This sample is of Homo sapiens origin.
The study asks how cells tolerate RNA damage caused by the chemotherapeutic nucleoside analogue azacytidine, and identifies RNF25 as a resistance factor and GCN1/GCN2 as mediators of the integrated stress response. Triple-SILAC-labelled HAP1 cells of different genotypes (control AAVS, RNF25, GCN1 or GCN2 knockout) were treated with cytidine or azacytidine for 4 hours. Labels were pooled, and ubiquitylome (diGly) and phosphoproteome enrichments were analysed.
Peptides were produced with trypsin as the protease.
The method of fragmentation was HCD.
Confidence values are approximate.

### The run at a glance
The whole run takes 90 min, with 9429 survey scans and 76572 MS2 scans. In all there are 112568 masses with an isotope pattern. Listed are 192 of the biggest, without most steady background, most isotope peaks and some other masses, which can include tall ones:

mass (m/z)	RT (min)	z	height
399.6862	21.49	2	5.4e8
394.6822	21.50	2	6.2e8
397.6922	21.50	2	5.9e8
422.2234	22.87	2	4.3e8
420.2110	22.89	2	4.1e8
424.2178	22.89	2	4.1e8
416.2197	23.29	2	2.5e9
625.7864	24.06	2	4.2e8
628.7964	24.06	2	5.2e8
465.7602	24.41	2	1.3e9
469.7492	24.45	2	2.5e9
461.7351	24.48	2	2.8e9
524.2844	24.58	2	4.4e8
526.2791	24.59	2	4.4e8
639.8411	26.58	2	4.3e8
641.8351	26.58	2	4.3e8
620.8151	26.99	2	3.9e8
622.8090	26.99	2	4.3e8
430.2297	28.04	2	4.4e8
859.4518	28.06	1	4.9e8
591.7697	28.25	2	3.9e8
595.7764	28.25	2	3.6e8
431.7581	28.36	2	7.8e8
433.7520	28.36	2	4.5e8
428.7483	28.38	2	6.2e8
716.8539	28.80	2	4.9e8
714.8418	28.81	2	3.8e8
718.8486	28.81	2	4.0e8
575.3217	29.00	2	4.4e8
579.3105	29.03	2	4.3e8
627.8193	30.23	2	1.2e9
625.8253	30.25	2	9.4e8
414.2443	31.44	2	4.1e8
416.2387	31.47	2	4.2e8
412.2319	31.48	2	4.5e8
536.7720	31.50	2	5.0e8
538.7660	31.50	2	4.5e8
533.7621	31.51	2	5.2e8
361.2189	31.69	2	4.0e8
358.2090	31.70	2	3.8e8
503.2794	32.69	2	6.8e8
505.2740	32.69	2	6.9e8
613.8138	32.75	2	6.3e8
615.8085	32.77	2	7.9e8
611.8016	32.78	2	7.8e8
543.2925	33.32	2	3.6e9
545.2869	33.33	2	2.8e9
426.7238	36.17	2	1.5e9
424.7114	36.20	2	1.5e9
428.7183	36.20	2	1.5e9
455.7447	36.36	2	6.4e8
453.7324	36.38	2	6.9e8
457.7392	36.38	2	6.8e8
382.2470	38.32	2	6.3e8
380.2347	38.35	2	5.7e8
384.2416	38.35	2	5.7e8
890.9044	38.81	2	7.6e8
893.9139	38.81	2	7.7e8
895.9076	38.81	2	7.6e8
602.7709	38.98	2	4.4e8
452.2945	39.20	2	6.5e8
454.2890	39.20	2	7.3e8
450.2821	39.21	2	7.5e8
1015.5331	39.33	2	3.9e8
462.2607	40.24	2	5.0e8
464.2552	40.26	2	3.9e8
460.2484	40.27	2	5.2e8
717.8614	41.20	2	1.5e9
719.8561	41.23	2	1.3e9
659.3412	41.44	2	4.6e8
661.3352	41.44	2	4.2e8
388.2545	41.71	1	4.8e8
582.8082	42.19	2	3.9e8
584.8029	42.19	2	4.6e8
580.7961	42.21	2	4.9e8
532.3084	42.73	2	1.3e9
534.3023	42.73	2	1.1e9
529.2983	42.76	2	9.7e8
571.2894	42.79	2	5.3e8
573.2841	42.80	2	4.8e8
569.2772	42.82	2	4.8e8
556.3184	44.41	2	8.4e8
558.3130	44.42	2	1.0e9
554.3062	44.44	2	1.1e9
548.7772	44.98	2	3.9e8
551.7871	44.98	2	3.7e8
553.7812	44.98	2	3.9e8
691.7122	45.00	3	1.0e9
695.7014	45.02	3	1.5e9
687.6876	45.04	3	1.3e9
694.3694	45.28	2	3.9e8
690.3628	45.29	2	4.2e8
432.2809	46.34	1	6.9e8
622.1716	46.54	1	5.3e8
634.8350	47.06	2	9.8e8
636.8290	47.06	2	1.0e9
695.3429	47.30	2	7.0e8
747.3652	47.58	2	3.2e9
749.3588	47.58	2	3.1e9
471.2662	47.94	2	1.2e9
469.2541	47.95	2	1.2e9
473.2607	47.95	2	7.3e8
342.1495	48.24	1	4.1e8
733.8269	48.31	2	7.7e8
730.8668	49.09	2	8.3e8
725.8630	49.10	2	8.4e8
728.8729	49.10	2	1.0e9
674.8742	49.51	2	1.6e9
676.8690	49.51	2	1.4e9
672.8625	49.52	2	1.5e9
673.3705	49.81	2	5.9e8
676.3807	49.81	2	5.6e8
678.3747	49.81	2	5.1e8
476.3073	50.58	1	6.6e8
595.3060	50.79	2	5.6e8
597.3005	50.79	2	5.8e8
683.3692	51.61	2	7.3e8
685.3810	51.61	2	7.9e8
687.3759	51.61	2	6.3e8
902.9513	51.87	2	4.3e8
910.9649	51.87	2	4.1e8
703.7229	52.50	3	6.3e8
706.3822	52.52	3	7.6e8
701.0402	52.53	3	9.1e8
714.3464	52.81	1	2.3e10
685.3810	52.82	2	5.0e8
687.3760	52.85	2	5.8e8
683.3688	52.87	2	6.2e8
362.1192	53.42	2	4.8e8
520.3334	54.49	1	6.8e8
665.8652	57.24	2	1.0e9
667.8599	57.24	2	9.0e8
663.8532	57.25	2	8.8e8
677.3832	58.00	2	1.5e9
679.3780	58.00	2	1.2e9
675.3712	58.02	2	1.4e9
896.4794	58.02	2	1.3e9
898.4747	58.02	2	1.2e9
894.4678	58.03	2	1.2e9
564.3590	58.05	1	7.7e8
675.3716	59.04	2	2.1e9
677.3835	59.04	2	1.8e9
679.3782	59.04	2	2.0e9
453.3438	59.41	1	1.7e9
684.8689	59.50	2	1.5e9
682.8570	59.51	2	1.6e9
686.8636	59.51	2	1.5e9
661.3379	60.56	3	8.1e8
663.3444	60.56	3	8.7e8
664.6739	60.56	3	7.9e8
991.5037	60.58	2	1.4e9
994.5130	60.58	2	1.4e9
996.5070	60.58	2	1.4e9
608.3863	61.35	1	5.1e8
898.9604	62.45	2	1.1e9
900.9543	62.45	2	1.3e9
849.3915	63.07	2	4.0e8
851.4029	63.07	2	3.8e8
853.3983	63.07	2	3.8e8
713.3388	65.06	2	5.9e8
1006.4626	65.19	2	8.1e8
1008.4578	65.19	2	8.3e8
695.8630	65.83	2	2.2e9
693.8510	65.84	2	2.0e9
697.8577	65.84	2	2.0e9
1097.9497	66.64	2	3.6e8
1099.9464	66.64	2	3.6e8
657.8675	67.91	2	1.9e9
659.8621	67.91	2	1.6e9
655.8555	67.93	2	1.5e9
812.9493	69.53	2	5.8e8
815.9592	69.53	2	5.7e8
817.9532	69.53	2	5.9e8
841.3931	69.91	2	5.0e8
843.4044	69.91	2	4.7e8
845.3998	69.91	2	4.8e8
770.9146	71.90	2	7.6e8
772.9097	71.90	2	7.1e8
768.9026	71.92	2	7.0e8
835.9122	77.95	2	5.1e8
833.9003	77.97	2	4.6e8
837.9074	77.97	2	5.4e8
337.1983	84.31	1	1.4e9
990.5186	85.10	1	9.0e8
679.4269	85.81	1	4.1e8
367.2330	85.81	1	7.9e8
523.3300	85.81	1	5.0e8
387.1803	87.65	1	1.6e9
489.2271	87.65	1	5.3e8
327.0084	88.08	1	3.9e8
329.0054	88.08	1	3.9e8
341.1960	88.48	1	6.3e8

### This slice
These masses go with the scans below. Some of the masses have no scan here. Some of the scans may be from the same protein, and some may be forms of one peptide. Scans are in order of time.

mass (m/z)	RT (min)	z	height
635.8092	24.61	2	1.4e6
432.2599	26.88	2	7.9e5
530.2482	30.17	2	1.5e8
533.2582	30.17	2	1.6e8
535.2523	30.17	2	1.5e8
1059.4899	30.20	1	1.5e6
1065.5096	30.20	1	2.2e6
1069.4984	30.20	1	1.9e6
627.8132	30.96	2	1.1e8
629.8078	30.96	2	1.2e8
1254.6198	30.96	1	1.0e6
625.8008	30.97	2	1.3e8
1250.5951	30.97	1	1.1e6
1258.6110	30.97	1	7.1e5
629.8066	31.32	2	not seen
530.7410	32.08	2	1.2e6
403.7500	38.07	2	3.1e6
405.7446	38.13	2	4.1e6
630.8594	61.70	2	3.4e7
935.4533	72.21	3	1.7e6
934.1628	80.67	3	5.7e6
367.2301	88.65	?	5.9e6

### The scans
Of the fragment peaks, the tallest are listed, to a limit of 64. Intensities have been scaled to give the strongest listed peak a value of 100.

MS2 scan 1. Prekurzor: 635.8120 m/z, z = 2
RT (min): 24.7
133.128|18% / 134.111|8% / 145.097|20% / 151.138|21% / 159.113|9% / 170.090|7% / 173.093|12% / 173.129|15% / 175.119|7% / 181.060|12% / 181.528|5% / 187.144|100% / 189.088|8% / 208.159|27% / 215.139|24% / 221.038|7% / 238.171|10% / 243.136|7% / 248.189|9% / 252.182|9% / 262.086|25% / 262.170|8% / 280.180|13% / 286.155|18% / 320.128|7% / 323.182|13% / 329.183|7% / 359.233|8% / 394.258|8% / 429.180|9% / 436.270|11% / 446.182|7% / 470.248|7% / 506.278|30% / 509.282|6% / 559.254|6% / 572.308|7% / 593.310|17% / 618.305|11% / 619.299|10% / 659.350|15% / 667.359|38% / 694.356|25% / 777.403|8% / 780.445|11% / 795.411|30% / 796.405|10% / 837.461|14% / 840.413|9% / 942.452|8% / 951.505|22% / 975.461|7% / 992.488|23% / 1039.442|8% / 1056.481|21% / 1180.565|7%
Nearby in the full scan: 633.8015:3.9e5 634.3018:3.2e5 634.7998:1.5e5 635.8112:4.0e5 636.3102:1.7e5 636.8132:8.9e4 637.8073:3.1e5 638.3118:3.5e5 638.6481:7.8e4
What each peak is:
a2	187.144
y7	795.411
y4	506.278
y6	694.356
internal NM(ox)	262.086
b2	215.139
y9-CH4SO	992.488
y9	1056.481
y1	151.138
y1-H2O	133.128
y5	593.310
y2	280.180
y7-H2O	777.403
y1-NH3	134.111
y8	942.452
internal TS	189.088
y9-NH3	1039.442
y2-H2O	262.170
b3	329.183
b5-H2O	559.254
Sequence: TLNM(ox)TTSPEEK(+4)
Confidence: very strong
From: GMP synthase [glutamine-hydrolyzing] (GMPS, P49915)

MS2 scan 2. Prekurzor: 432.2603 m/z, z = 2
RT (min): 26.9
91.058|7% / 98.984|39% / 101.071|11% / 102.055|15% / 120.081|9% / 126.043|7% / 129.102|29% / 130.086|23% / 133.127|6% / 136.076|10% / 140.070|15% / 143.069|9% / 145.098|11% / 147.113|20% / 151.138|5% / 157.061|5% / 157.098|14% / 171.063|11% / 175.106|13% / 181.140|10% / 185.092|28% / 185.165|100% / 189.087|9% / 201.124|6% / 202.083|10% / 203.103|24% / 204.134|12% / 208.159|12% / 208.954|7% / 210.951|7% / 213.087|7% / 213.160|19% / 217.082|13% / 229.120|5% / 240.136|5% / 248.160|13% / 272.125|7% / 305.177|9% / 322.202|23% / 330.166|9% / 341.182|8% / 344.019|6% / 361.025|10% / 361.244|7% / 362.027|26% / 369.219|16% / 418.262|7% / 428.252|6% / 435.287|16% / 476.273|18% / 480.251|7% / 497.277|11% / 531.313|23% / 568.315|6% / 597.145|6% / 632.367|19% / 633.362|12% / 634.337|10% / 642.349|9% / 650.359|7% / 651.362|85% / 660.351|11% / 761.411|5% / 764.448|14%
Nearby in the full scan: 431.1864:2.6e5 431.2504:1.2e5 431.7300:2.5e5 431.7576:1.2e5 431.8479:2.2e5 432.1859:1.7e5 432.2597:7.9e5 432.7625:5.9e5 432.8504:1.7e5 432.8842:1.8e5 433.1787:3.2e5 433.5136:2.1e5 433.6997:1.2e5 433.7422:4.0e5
What each peak is:
a2	185.165
y6	651.362
y3	322.202
b2	213.160
y4	435.287
imm. E	102.055
y7	764.448
y2	208.159
y6-NH3	634.337
internal ISE	330.166
y3-NH3	305.177
y4-NH3	418.262
y1-H2O	133.127
y1	151.138
Sequence: VISELNGK(+4)
Confidence: very strong
From: Large ribosomal subunit protein P2 (RPLP2, P05387)

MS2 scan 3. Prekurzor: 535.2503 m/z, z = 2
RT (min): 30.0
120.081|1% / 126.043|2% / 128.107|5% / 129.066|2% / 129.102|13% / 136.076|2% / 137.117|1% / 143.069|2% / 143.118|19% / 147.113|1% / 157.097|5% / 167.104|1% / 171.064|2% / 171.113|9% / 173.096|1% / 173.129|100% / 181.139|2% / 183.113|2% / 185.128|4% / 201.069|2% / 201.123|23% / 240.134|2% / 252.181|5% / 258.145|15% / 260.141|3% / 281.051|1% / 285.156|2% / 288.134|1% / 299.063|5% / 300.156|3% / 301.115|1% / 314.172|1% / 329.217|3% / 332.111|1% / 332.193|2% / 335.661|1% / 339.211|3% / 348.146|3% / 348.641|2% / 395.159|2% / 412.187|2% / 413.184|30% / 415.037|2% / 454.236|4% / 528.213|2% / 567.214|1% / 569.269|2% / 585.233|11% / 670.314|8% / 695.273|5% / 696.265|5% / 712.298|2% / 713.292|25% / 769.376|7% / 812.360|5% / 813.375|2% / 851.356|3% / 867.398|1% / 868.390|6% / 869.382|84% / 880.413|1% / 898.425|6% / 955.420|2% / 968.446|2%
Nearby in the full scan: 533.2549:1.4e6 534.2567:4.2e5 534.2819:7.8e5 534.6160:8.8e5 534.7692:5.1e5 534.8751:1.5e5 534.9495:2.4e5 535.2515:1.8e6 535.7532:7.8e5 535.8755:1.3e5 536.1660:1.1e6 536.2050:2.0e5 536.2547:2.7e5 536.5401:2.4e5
What each peak is:
a2	173.129
y7	869.382
y2	413.184
y5	713.292
b2	201.123
b3	258.145
internal VG-CO	129.102
y4	585.233
y5-NH3	696.265
y6	812.360
internal VG	157.097
y1	185.128
y5-H2O²⁺	348.146
b2-H2O	183.113
b3-H2O	240.134
y3	528.213
internal GVQ	285.156
y8	968.446
internal QGD	301.115
Sequence: TVGVQGDC[+125.0477]R[+10.0083]
Confidence: strong
From: GMP synthase [glutamine-hydrolyzing] (GMPS, P49915)

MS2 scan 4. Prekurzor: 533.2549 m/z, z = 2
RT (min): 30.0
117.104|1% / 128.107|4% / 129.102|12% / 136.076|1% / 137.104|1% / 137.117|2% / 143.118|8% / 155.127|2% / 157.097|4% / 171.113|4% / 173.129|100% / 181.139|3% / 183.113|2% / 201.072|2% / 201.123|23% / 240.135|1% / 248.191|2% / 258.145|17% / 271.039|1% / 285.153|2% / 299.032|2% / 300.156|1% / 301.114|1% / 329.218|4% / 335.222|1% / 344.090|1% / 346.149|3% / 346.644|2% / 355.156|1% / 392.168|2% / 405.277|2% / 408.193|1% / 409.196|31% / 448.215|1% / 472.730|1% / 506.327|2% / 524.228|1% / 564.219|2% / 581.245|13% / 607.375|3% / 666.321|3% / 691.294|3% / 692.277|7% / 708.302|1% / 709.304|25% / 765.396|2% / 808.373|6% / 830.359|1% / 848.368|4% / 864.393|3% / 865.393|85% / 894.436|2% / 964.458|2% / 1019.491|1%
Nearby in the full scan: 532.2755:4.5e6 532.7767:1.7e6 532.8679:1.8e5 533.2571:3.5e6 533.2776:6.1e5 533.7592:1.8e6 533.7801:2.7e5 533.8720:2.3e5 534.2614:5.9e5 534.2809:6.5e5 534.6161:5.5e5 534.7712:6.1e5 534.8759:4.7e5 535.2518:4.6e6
Compared with scan 3, the neutral mass is about 3.99 Da lighter. The peaks in common include that scan's b2 and b3. Shifted by that mass: scan 3's y1 to 181.139, y2 to 409.196, y3 to 524.228, y4 to 581.245, y5 to 709.304.
What each peak is:
a2	173.129
y7	865.393
y2	409.196
y5	709.304
b2	201.123
b3	258.145
y4	581.245
internal VG-CO	129.102
y5-NH3	692.277
y6	808.373
y7-NH3	848.368
internal VG	157.097
y1	181.139
y5-H2O	691.294
y5-H2O²⁺	346.149
y2-NH3	392.168
y8	964.458
y4-NH3	564.219
internal GVQ	285.153
y5-NH3²⁺	346.644
b2-H2O	183.113
internal DC[+125.0477]	344.090
b3-H2O	240.135
y3	524.228
internal QGD	301.114
y5²⁺	355.156
Sequence: TVGVQGDC[+125.0477]R[+6.0201]
Confidence: strong
From: GMP synthase [glutamine-hydrolyzing] (GMPS, P49915)

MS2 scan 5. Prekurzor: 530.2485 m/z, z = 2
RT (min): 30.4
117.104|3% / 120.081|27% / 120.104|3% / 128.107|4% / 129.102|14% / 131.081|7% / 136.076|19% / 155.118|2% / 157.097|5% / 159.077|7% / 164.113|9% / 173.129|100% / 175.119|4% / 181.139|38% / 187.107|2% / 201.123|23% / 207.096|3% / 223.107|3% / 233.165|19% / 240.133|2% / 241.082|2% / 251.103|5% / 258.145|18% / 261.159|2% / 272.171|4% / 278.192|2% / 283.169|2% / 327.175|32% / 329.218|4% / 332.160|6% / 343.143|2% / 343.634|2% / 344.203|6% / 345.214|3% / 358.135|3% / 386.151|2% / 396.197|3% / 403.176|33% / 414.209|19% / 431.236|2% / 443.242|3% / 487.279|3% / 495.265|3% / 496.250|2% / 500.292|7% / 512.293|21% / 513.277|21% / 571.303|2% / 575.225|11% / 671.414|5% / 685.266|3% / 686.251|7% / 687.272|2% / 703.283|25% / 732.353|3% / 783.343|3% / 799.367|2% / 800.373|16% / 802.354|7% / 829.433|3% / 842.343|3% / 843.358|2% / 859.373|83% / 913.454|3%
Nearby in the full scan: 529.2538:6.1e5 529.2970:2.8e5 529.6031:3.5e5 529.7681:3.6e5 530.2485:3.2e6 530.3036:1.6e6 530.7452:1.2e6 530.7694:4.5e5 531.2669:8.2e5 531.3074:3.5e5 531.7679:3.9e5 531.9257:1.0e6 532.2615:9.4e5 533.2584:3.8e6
Relative to scan 4, the neutral mass is about 6.01 Da lighter. Shared peaks include scan 4's b2 and b3. Moved by the same mass: scan 4's y2 to 403.176, y4 to 575.225, y5 to 703.283, y6 to 802.354, y7 to 859.373.
What each peak is:
a2	173.129
y7	859.373
y2	403.176
y5	703.283
b2	201.123
b3	258.145
internal VG-CO	129.102
y4	575.225
y5-NH3	686.251
y6	802.354
internal VG	157.097
y1	175.119
y5-H2O	685.266
y7-NH3	842.343
y2-NH3	386.151
y5-H2O²⁺	343.143
y5-NH3²⁺	343.634
b3-H2O	240.133
Sequence: TVGVQGDC[+125.0477]R
Confidence: strong
From: GMP synthase [glutamine-hydrolyzing] (GMPS, P49915)

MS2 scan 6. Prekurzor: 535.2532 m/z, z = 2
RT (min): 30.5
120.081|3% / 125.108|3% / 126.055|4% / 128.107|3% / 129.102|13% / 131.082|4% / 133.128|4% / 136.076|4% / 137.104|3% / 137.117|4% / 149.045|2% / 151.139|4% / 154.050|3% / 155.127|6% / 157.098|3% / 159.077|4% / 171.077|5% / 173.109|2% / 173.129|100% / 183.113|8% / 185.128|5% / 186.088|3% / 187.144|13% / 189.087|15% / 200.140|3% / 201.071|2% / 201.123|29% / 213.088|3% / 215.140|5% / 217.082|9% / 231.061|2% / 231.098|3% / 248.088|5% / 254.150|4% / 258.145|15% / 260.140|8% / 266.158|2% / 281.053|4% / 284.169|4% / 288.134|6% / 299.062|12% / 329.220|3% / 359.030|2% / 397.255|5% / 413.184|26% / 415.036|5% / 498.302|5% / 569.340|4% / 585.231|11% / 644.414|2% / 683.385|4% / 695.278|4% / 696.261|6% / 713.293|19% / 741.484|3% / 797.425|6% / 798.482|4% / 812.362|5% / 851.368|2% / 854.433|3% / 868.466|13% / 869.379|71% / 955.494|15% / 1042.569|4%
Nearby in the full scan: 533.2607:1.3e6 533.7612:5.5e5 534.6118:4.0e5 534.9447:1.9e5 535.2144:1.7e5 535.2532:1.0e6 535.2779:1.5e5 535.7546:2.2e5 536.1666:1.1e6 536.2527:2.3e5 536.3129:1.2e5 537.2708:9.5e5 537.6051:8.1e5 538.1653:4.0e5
The same precursor as scan 3 and at about the same time. Shared peaks include that scan's b2, b3, y1, y2, y4, y5, y6 and y7.
What each peak is:
a2	173.129
y7	869.379
b2	201.123
y2	413.184
y5	713.293
b3	258.145
internal VG-CO	129.102
y4	585.231
b2-H2O	183.113
y5-NH3	696.261
y1	185.128
y6	812.362
y5-H2O	695.278
internal VG	157.098
internal QG	186.088
y7-H2O	851.368
Sequence: TVGVQGDC[+125.0477]R[+10.0083]
Confidence: strong
From: GMP synthase [glutamine-hydrolyzing] (GMPS, P49915)

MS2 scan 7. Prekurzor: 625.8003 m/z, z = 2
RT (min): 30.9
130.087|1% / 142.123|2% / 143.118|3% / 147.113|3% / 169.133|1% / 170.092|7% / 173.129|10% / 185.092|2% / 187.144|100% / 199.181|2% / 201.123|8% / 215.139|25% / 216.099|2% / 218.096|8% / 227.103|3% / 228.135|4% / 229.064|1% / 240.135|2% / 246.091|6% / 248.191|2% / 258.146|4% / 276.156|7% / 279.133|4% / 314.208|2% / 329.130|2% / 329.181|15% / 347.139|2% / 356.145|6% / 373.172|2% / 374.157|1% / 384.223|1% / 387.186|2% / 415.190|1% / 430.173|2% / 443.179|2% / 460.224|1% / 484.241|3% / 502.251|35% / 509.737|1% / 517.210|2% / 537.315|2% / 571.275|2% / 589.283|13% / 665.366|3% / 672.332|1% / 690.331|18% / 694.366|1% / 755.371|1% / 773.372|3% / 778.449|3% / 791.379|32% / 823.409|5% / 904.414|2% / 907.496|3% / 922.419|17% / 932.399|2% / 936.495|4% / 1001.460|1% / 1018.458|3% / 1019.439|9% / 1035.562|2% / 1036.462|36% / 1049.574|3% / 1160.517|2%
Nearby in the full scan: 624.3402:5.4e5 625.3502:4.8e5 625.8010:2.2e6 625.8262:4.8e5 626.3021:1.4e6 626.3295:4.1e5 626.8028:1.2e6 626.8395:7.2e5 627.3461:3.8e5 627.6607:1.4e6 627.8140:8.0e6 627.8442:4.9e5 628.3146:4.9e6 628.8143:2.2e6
Relative to scan 1, the neutral mass is about 20.02 Da lighter. Recurring here: scan 1's b2 and b3. Moved by the same mass: that scan's y8 to 922.419, y9 to 1036.462.
What each peak is:
a2	187.144
y9	1036.462
y4	502.251
y7	791.379
b2	215.139
y6	690.331
y8	922.419
b3	329.181
y5	589.283
y9-NH3	1019.439
internal NM-CO	218.096
y2	276.156
internal PEE	356.145
internal NM	246.091
y2-H2O	258.146
internal LN	228.135
internal PE	227.103
y9-H2O	1018.458
y1	147.113
y4-H2O	484.241
y7-H2O	773.372
internal SPEE	443.179
y5-H2O	571.275
internal NMT	347.139
y8-H2O	904.414
internal NMT-H2O	329.130
internal SP	185.092
y3-H2O	387.186
b4	460.224
y1-NH3	130.087
Sequence: TLNMTTSPEEK
Confidence: very strong
From: GMP synthase [glutamine-hydrolyzing] (GMPS, P49915)

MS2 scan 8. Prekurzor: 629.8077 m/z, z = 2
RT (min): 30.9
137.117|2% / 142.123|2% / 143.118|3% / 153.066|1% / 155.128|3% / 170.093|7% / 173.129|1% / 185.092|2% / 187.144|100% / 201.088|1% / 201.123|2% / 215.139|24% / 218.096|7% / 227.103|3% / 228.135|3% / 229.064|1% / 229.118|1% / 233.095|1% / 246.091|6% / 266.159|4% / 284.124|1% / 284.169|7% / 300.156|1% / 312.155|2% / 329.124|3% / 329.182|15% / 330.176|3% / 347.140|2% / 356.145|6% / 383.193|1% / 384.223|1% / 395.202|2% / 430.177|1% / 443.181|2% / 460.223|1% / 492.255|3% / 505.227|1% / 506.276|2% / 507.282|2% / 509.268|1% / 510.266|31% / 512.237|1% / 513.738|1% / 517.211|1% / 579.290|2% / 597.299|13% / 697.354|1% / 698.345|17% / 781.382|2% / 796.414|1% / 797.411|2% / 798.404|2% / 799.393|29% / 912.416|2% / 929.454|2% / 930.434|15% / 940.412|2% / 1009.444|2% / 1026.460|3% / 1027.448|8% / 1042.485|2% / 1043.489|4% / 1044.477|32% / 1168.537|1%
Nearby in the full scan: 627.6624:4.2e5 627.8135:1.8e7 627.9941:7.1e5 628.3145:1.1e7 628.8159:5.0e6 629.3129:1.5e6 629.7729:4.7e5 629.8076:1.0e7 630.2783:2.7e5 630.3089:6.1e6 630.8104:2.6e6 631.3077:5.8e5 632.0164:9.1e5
Against scan 7, the neutral mass is about 8.01 Da heavier. The peaks in common include that scan's b2, b3 and b4. Shifted by that mass: that scan's y1 to 155.128, y2 to 284.169, y4 to 510.266, y5 to 597.299, y6 to 698.345.
What each peak is:
a2	187.144
y9	1044.477
y4	510.266
y7	799.393
b2	215.139
y6	698.345
y8	930.434
b3	329.182
y5	597.299
y9-NH3	1027.448
y2	284.169
internal NM-CO	218.096
internal PEE	356.145
internal NM	246.091
y2-H2O	266.159
y9-H2O	1026.460
internal LN	228.135
internal PE	227.103
y4-H2O	492.255
y1	155.128
internal NMT	347.140
y7-H2O	781.382
y8-H2O	912.416
internal SPEE	443.181
internal SP	185.092
y1-H2O	137.117
y3-H2O	395.202
y10²⁺	579.290
b3-NH3	312.155
y9-H2O²⁺	513.738
b4	460.223
internal MT	233.095
Sequence: TLNMTTSPEEK(+8)
Confidence: very strong
From: GMP synthase [glutamine-hydrolyzing] (GMPS, P49915)

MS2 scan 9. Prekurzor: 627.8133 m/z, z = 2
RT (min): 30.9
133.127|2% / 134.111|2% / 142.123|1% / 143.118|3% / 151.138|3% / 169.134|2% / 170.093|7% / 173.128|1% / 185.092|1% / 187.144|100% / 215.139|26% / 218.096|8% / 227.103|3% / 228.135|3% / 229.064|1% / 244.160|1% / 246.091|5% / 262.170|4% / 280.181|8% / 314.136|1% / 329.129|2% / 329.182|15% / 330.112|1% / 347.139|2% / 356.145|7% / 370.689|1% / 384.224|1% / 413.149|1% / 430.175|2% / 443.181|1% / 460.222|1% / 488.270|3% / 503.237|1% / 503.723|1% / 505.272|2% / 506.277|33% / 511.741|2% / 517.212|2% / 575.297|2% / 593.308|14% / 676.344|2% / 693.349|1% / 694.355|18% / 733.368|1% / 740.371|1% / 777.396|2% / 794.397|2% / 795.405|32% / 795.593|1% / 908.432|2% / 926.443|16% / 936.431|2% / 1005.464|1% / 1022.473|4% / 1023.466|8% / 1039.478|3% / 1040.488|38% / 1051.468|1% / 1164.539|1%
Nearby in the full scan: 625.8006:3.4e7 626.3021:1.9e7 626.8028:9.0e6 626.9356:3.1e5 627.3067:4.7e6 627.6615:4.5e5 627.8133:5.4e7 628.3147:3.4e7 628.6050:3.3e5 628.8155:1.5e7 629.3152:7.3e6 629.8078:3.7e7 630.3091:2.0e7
Against scan 7, this peptide measures about 4.03 Da heavier. The peaks in common include that scan's b2, b3 and b4. Moved by the same mass: scan 7's y1 to 151.138, y2 to 280.181, y4 to 506.277, y5 to 593.308, y6 to 694.355.
What each peak is:
a2	187.144
y9	1040.488
y4	506.277
y7	795.405
b2	215.139
y6	694.355
y8	926.443
b3	329.182
y5	593.308
y9-NH3	1023.466
internal NM-CO	218.096
y2	280.181
internal PEE	356.145
internal NM	246.091
y9-H2O	1022.473
y2-H2O	262.170
internal LN	228.135
internal PE	227.103
y4-H2O	488.270
y1	151.138
y7-H2O	777.396
internal NMT-H2O	329.129
internal NMT	347.139
y5-H2O	575.297
y1-NH3	134.111
y1-H2O	133.127
y8-H2O	908.432
y6-H2O	676.344
y9-H2O²⁺	511.741
b4	460.222
internal SPEE	443.181
internal SP	185.092
internal SPE	314.136
Sequence: TLNMTTSPEEK(+4)
Confidence: very strong
From: GMP synthase [glutamine-hydrolyzing] (GMPS, P49915)

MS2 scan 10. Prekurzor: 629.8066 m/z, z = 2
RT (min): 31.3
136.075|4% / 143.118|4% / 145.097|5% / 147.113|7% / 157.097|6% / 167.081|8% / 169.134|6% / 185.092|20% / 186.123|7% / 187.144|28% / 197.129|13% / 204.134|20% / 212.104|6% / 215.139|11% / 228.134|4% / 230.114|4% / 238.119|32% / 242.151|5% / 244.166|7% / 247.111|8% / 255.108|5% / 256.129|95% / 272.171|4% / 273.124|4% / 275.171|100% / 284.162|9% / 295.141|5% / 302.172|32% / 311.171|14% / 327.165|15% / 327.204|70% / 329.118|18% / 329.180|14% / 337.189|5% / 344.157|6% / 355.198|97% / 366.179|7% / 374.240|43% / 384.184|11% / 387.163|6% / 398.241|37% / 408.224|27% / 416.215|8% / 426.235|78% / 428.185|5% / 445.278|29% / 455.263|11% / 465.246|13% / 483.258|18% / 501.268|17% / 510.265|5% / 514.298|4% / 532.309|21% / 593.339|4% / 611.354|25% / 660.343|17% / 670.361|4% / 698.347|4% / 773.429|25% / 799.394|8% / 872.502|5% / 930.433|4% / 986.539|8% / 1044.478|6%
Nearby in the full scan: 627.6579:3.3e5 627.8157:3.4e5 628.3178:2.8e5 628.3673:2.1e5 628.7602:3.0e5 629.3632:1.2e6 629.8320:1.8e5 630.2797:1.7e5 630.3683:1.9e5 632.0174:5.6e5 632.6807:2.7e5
The same precursor as scan 8 and at about the same time. Shared peaks include scan 8's b2, b3, y4, y6, y7, y8 and y9.
What each peak is:
a2	187.144
b3	329.180
b3-H2O	311.171
b2-H2O	197.129
b2	215.139
y7	799.394
y9	1044.478
y4	510.265
y6	698.347
y8	930.433
Sequence: TLNMTTSPEEK(+8)
Confidence: moderate
From: GMP synthase [glutamine-hydrolyzing] (GMPS, P49915), if the peptide is right

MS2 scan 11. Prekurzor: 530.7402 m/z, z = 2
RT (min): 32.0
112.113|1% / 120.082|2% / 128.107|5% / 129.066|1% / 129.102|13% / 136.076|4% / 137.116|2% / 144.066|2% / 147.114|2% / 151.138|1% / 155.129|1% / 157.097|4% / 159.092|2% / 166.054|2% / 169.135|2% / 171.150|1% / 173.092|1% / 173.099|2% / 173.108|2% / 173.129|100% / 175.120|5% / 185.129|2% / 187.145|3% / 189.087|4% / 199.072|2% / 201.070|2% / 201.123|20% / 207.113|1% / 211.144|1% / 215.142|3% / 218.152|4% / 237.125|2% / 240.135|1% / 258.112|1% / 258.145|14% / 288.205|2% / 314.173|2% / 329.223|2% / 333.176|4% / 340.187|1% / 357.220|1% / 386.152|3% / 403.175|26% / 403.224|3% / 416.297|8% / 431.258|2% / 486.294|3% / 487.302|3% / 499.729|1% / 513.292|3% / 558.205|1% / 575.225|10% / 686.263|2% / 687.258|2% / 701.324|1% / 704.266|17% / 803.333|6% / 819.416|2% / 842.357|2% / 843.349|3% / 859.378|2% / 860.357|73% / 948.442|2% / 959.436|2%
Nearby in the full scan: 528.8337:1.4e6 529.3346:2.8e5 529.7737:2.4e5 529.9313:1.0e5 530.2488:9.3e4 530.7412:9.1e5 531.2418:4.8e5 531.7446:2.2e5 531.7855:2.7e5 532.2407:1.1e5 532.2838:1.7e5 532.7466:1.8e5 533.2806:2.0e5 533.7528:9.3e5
Against scan 5, the neutral mass is about 0.98 Da heavier. Shared peaks include that scan's b2, b3, y1, y2 and y4. Shifted by that mass: scan 5's y5 to 704.266, y6 to 803.333, y7 to 860.357.
What each peak is:
a2	173.129
y7	860.357
y2	403.175
b2	201.123
y5	704.266
b3	258.145
internal VG-CO	129.102
y4	575.225
y6	803.333
y1	175.120
internal VG	157.097
y2-NH3	386.152
y5-H2O	686.263
y8	959.436
y7-H2O	842.357
y4-NH3	558.205
b4	357.220
b3-H2O	240.135
Sequence: TVGVQ[+0.9840]GDC[+125.0477]R
Confidence: strong
From: GMP synthase [glutamine-hydrolyzing] (GMPS, P49915)

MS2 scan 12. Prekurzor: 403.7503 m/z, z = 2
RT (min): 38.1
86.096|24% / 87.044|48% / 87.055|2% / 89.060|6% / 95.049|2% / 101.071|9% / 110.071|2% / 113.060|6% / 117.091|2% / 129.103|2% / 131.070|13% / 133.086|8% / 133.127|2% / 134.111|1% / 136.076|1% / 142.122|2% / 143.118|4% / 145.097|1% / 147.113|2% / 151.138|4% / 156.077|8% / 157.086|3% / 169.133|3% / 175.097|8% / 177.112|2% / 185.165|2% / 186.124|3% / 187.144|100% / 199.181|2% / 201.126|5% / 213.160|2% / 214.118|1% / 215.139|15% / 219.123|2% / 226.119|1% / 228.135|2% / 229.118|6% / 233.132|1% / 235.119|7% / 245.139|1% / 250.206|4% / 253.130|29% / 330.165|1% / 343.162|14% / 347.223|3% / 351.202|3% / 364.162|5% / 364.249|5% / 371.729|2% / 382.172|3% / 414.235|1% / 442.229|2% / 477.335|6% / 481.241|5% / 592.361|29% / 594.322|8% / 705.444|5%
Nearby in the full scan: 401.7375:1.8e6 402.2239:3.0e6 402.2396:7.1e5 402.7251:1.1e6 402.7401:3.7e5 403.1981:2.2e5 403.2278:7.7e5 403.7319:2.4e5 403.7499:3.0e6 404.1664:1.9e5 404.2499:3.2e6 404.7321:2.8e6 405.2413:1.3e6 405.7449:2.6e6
What each peak is:
a2	187.144
y5	592.361
imm. L/I	86.096
b2	215.139
internal DIN	343.162
internal LD	229.118
y4	477.335
y3	364.249
y6	705.444
y2	250.206
y1	151.138
y3-NH3	347.223
internal NV-CO	186.124
y1-H2O	133.127
internal IN	228.135
internal DINV	442.229
imm. N	87.055
y1-NH3	134.111
b3	330.165
internal NV	214.118
Sequence: TLDINVK(+4)
Confidence: very strong
From: Dehydrogenase/reductase SDR family member 4-like 2 (DHRS4L2, Q6PKH6) (or a close relative)

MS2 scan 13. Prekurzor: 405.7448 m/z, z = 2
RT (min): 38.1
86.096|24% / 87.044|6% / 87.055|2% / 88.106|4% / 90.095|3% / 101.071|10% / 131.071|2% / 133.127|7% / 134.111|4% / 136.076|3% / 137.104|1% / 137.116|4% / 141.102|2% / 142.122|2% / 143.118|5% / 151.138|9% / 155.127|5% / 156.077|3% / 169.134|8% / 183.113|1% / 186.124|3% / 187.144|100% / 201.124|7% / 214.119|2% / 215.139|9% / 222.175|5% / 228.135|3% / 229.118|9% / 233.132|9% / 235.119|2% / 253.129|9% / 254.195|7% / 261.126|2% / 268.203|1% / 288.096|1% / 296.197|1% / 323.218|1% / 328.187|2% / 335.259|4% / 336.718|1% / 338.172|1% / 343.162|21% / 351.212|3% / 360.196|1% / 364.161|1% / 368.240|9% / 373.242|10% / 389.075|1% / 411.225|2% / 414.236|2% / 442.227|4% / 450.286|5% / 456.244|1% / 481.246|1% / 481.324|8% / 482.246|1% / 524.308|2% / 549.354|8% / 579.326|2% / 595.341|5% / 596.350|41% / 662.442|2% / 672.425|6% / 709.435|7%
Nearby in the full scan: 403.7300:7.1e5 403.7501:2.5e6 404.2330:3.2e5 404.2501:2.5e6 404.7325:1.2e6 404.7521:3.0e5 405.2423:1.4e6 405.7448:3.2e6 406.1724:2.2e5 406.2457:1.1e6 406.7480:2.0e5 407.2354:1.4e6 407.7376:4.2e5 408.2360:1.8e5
Against scan 12, the neutral mass is about 3.99 Da heavier. Shared peaks include scan 12's b2. Shifted by that mass: that scan's y1 to 155.127, y2 to 254.195, y3 to 368.240, y4 to 481.324, y5 to 596.350.
What each peak is:
a2	187.144
y5	596.350
imm. L/I	86.096
internal DIN	343.162
y3	368.240
b2	215.139
internal LD	229.118
y4	481.324
y6	709.435
internal LD-CO	201.124
y2	254.195
y1	155.127
y1-H2O	137.116
internal DINV	442.227
internal NV-CO	186.124
y3-NH3	351.212
internal IN	228.135
y5-NH3	579.326
internal NV	214.119
imm. N	87.055
internal LDIN	456.244
Sequence: TLDINVK(+8)
Confidence: very strong
From: Dehydrogenase/reductase SDR family member 4-like 2 (DHRS4L2, Q6PKH6) (or a close relative)

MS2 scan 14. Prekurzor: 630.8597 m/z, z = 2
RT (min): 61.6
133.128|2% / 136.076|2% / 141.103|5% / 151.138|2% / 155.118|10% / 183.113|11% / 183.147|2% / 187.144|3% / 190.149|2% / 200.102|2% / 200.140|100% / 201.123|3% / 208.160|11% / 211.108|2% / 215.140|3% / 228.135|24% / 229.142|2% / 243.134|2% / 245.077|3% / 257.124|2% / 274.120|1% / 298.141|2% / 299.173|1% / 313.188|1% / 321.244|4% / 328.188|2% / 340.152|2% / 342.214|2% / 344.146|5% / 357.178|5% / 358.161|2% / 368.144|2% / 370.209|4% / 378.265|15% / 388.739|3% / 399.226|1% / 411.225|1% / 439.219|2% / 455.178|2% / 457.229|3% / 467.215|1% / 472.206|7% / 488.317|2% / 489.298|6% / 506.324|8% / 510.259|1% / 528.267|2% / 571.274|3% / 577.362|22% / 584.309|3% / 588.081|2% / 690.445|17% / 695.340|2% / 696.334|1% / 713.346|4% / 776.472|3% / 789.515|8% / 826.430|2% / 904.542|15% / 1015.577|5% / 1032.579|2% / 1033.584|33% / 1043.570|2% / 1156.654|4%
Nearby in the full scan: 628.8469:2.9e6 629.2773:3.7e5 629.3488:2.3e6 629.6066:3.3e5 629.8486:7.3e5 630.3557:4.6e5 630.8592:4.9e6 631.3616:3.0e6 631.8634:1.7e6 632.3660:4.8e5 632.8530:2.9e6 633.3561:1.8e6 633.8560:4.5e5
What each peak is:
a2	200.140
y10	1033.584
b2	228.135
y6	577.362
y7	690.445
y9	904.542
y4	378.265
y2	208.160
y8	789.515
y5	506.324
b4	472.206
y5-NH3	489.298
b3	357.178
internal EDV	344.146
y10-H2O	1015.577
internal IAQG	370.209
y3	321.244
internal IEDV	457.229
internal ED	245.077
b5	571.274
internal IE-CO	215.140
internal AQG	257.124
y1-H2O	133.128
b2-NH3	211.108
y1	151.138
internal IED	358.161
internal DVI	328.188
b3-NH3	340.152
y2-H2O	190.149
b4-NH3	455.178
internal AQ	200.102
internal IE	243.134
internal DVIA	399.226
internal QGI	299.173
internal IAQ	313.188
Sequence: NIEDVIAQGIGK(+4)
Confidence: very strong
From: Large ribosomal subunit protein P2 (RPLP2, P05387)

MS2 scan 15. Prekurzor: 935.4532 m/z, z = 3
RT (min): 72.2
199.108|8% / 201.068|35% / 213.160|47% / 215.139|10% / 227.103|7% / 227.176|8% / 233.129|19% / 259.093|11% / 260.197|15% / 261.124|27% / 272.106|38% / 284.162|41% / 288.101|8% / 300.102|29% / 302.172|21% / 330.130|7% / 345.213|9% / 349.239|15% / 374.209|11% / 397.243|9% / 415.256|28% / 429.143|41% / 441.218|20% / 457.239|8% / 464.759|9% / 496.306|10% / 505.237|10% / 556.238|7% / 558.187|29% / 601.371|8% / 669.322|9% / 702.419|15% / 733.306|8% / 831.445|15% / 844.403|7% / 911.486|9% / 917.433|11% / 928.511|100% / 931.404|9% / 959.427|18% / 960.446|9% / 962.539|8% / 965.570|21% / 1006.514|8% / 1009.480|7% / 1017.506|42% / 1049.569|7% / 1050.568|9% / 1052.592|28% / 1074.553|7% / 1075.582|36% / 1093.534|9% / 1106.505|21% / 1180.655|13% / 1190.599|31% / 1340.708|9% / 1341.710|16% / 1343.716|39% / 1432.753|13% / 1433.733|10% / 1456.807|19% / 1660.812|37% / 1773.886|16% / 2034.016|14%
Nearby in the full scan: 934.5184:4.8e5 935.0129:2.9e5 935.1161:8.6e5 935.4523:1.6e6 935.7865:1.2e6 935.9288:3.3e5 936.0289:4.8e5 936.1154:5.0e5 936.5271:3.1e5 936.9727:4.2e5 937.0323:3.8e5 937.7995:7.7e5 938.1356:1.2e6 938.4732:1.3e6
What each peak is:
y8	928.511
b2	213.160
y15²⁺	1017.506
internal C[+125.0477]AE	429.143
y12	1660.812
y9	1075.582
y10	1190.599
internal C[+125.0477]AEE	558.187
b3	441.218
internal PYIC[+125.0477]K[+114.0429]D	959.427
y13	1773.886
y7	831.445
y6	702.419
y2	260.197
y15	2034.016
y11	1432.753
internal PYI	374.209
internal PETNNI	669.322
y8²⁺	464.759
y8-NH3	911.486
y5	601.371
internal PETNN	556.238
internal PYIC[+125.0477]K[+114.0429]	844.403
internal AEE	330.130
Sequence: VIC[+125.0477]AEEPYIC[+125.0477]K[+114.0429]DFPETNNILK isolated at M+1
Confidence: strong
From: GMP synthase [glutamine-hydrolyzing] (GMPS, P49915)

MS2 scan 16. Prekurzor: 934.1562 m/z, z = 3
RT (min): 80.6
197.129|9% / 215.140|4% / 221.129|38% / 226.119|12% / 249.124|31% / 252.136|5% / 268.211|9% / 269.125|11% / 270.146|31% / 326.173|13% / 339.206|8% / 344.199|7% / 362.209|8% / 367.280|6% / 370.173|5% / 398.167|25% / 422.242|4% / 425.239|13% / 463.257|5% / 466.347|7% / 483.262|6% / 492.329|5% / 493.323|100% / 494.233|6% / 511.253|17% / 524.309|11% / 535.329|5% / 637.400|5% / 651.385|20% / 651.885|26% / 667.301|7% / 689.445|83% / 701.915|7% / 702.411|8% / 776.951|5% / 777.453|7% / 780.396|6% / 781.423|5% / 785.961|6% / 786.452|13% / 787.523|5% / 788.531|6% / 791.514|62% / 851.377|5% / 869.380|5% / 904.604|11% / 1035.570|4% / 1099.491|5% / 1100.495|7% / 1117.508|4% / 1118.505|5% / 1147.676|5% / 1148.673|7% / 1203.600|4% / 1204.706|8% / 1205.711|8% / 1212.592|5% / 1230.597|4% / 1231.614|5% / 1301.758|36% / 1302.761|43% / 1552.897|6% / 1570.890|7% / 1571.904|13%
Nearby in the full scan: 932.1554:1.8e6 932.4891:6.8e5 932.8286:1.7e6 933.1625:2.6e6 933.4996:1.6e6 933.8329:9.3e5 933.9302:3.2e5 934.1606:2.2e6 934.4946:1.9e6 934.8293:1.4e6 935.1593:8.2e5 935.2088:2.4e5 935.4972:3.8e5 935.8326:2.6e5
What each peak is:
y7	791.514
y12+i	1302.761
a2	221.129
y12	1301.758
b2	249.124
internal PAT	270.146
y12²⁺+i	651.885
internal PGNE	398.167
y12²⁺	651.385
internal PGNEI	511.253
y15+i	1571.904
internal PVE	326.173
internal PVEV	425.239
internal PVEVV	524.309
y8	904.604
internal PGN	269.125
y2	268.211
internal GIPA	339.206
y13²⁺+i	702.411
y11+i	1205.711
b3	362.209
y11	1204.706
y15	1570.890
b3-H2O	344.199
b10-H2O+i	1100.495
y13²⁺	701.915
y15-H2O²⁺+i	777.453
y4	466.347
y10+i	1148.673
y3	367.280
y15²⁺	785.961
y15-H2O	1552.897
b10+i	1118.505
y15-H2O²⁺	776.951
y10	1147.676
internal PAT-H2O	252.136
b10-H2O	1099.491
internal TPGN	370.173
b4	463.257
b10	1117.508
Sequence: TFITSDFM(ox)TGIPATPGNEIPVEVVLK(+8)
Confidence: very strong
From: GMP synthase [glutamine-hydrolyzing] (GMPS, P49915)

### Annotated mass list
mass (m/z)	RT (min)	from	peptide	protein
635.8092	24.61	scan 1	TLNM(ox)TTSPEEK(+4)	GMPS
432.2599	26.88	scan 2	VISELNGK(+4)	RPLP2
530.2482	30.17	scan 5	TVGVQGDC[+125.0477]R	GMPS
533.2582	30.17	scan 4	TVGVQGDC[+125.0477]R[+6.0201]	GMPS
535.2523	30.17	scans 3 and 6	TVGVQGDC[+125.0477]R[+10.0083]	GMPS
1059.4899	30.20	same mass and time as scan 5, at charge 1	TVGVQGDC[+125.0477]R	GMPS
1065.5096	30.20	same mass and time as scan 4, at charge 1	TVGVQGDC[+125.0477]R[+6.0201]	GMPS
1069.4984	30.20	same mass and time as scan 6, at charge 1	TVGVQGDC[+125.0477]R[+10.0083]	GMPS
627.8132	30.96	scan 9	TLNMTTSPEEK(+4)	GMPS
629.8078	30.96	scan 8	TLNMTTSPEEK(+8)	GMPS
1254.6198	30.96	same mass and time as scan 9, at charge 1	TLNMTTSPEEK(+4)	GMPS
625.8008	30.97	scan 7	TLNMTTSPEEK	GMPS
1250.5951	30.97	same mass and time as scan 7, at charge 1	TLNMTTSPEEK	GMPS
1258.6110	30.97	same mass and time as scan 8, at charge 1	TLNMTTSPEEK(+8)	GMPS
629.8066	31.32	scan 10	TLNMTTSPEEK(+8) (uncertain)	GMPS, if the peptide is right
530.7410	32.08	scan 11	TVGVQ[+0.9840]GDC[+125.0477]R	GMPS
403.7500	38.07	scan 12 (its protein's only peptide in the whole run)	TLDINVK(+4)	DHRS4L2 (or a close relative) (rests on one peptide)
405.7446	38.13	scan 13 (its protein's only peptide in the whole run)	TLDINVK(+8)	DHRS4L2 (or a close relative) (rests on one peptide)
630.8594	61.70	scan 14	NIEDVIAQGIGK(+4)	RPLP2
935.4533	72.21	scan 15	VIC[+125.0477]AEEPYIC[+125.0477]K[+114.0429]DFPETNNILK isolated at M+1	GMPS
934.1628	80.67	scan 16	TFITSDFM(ox)TGIPATPGNEIPVEVVLK(+8)	GMPS
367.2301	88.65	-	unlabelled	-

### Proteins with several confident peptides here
- Scans 1, 3, 4, 5, 6, 7, 8, 9, 11, 15 and 16: 4 peptides of GMP synthase [glutamine-hydrolyzing] (GMPS, P49915). These scans cover residues 326-336, 447-467, 516-524 and 639-664 of its 693 residues. Scan 10 may belong here too.
- Scans 2 and 14: 2 peptides of Large ribosomal subunit protein P2 (RPLP2, P05387). These scans cover residues 42-61 of its 115 residues.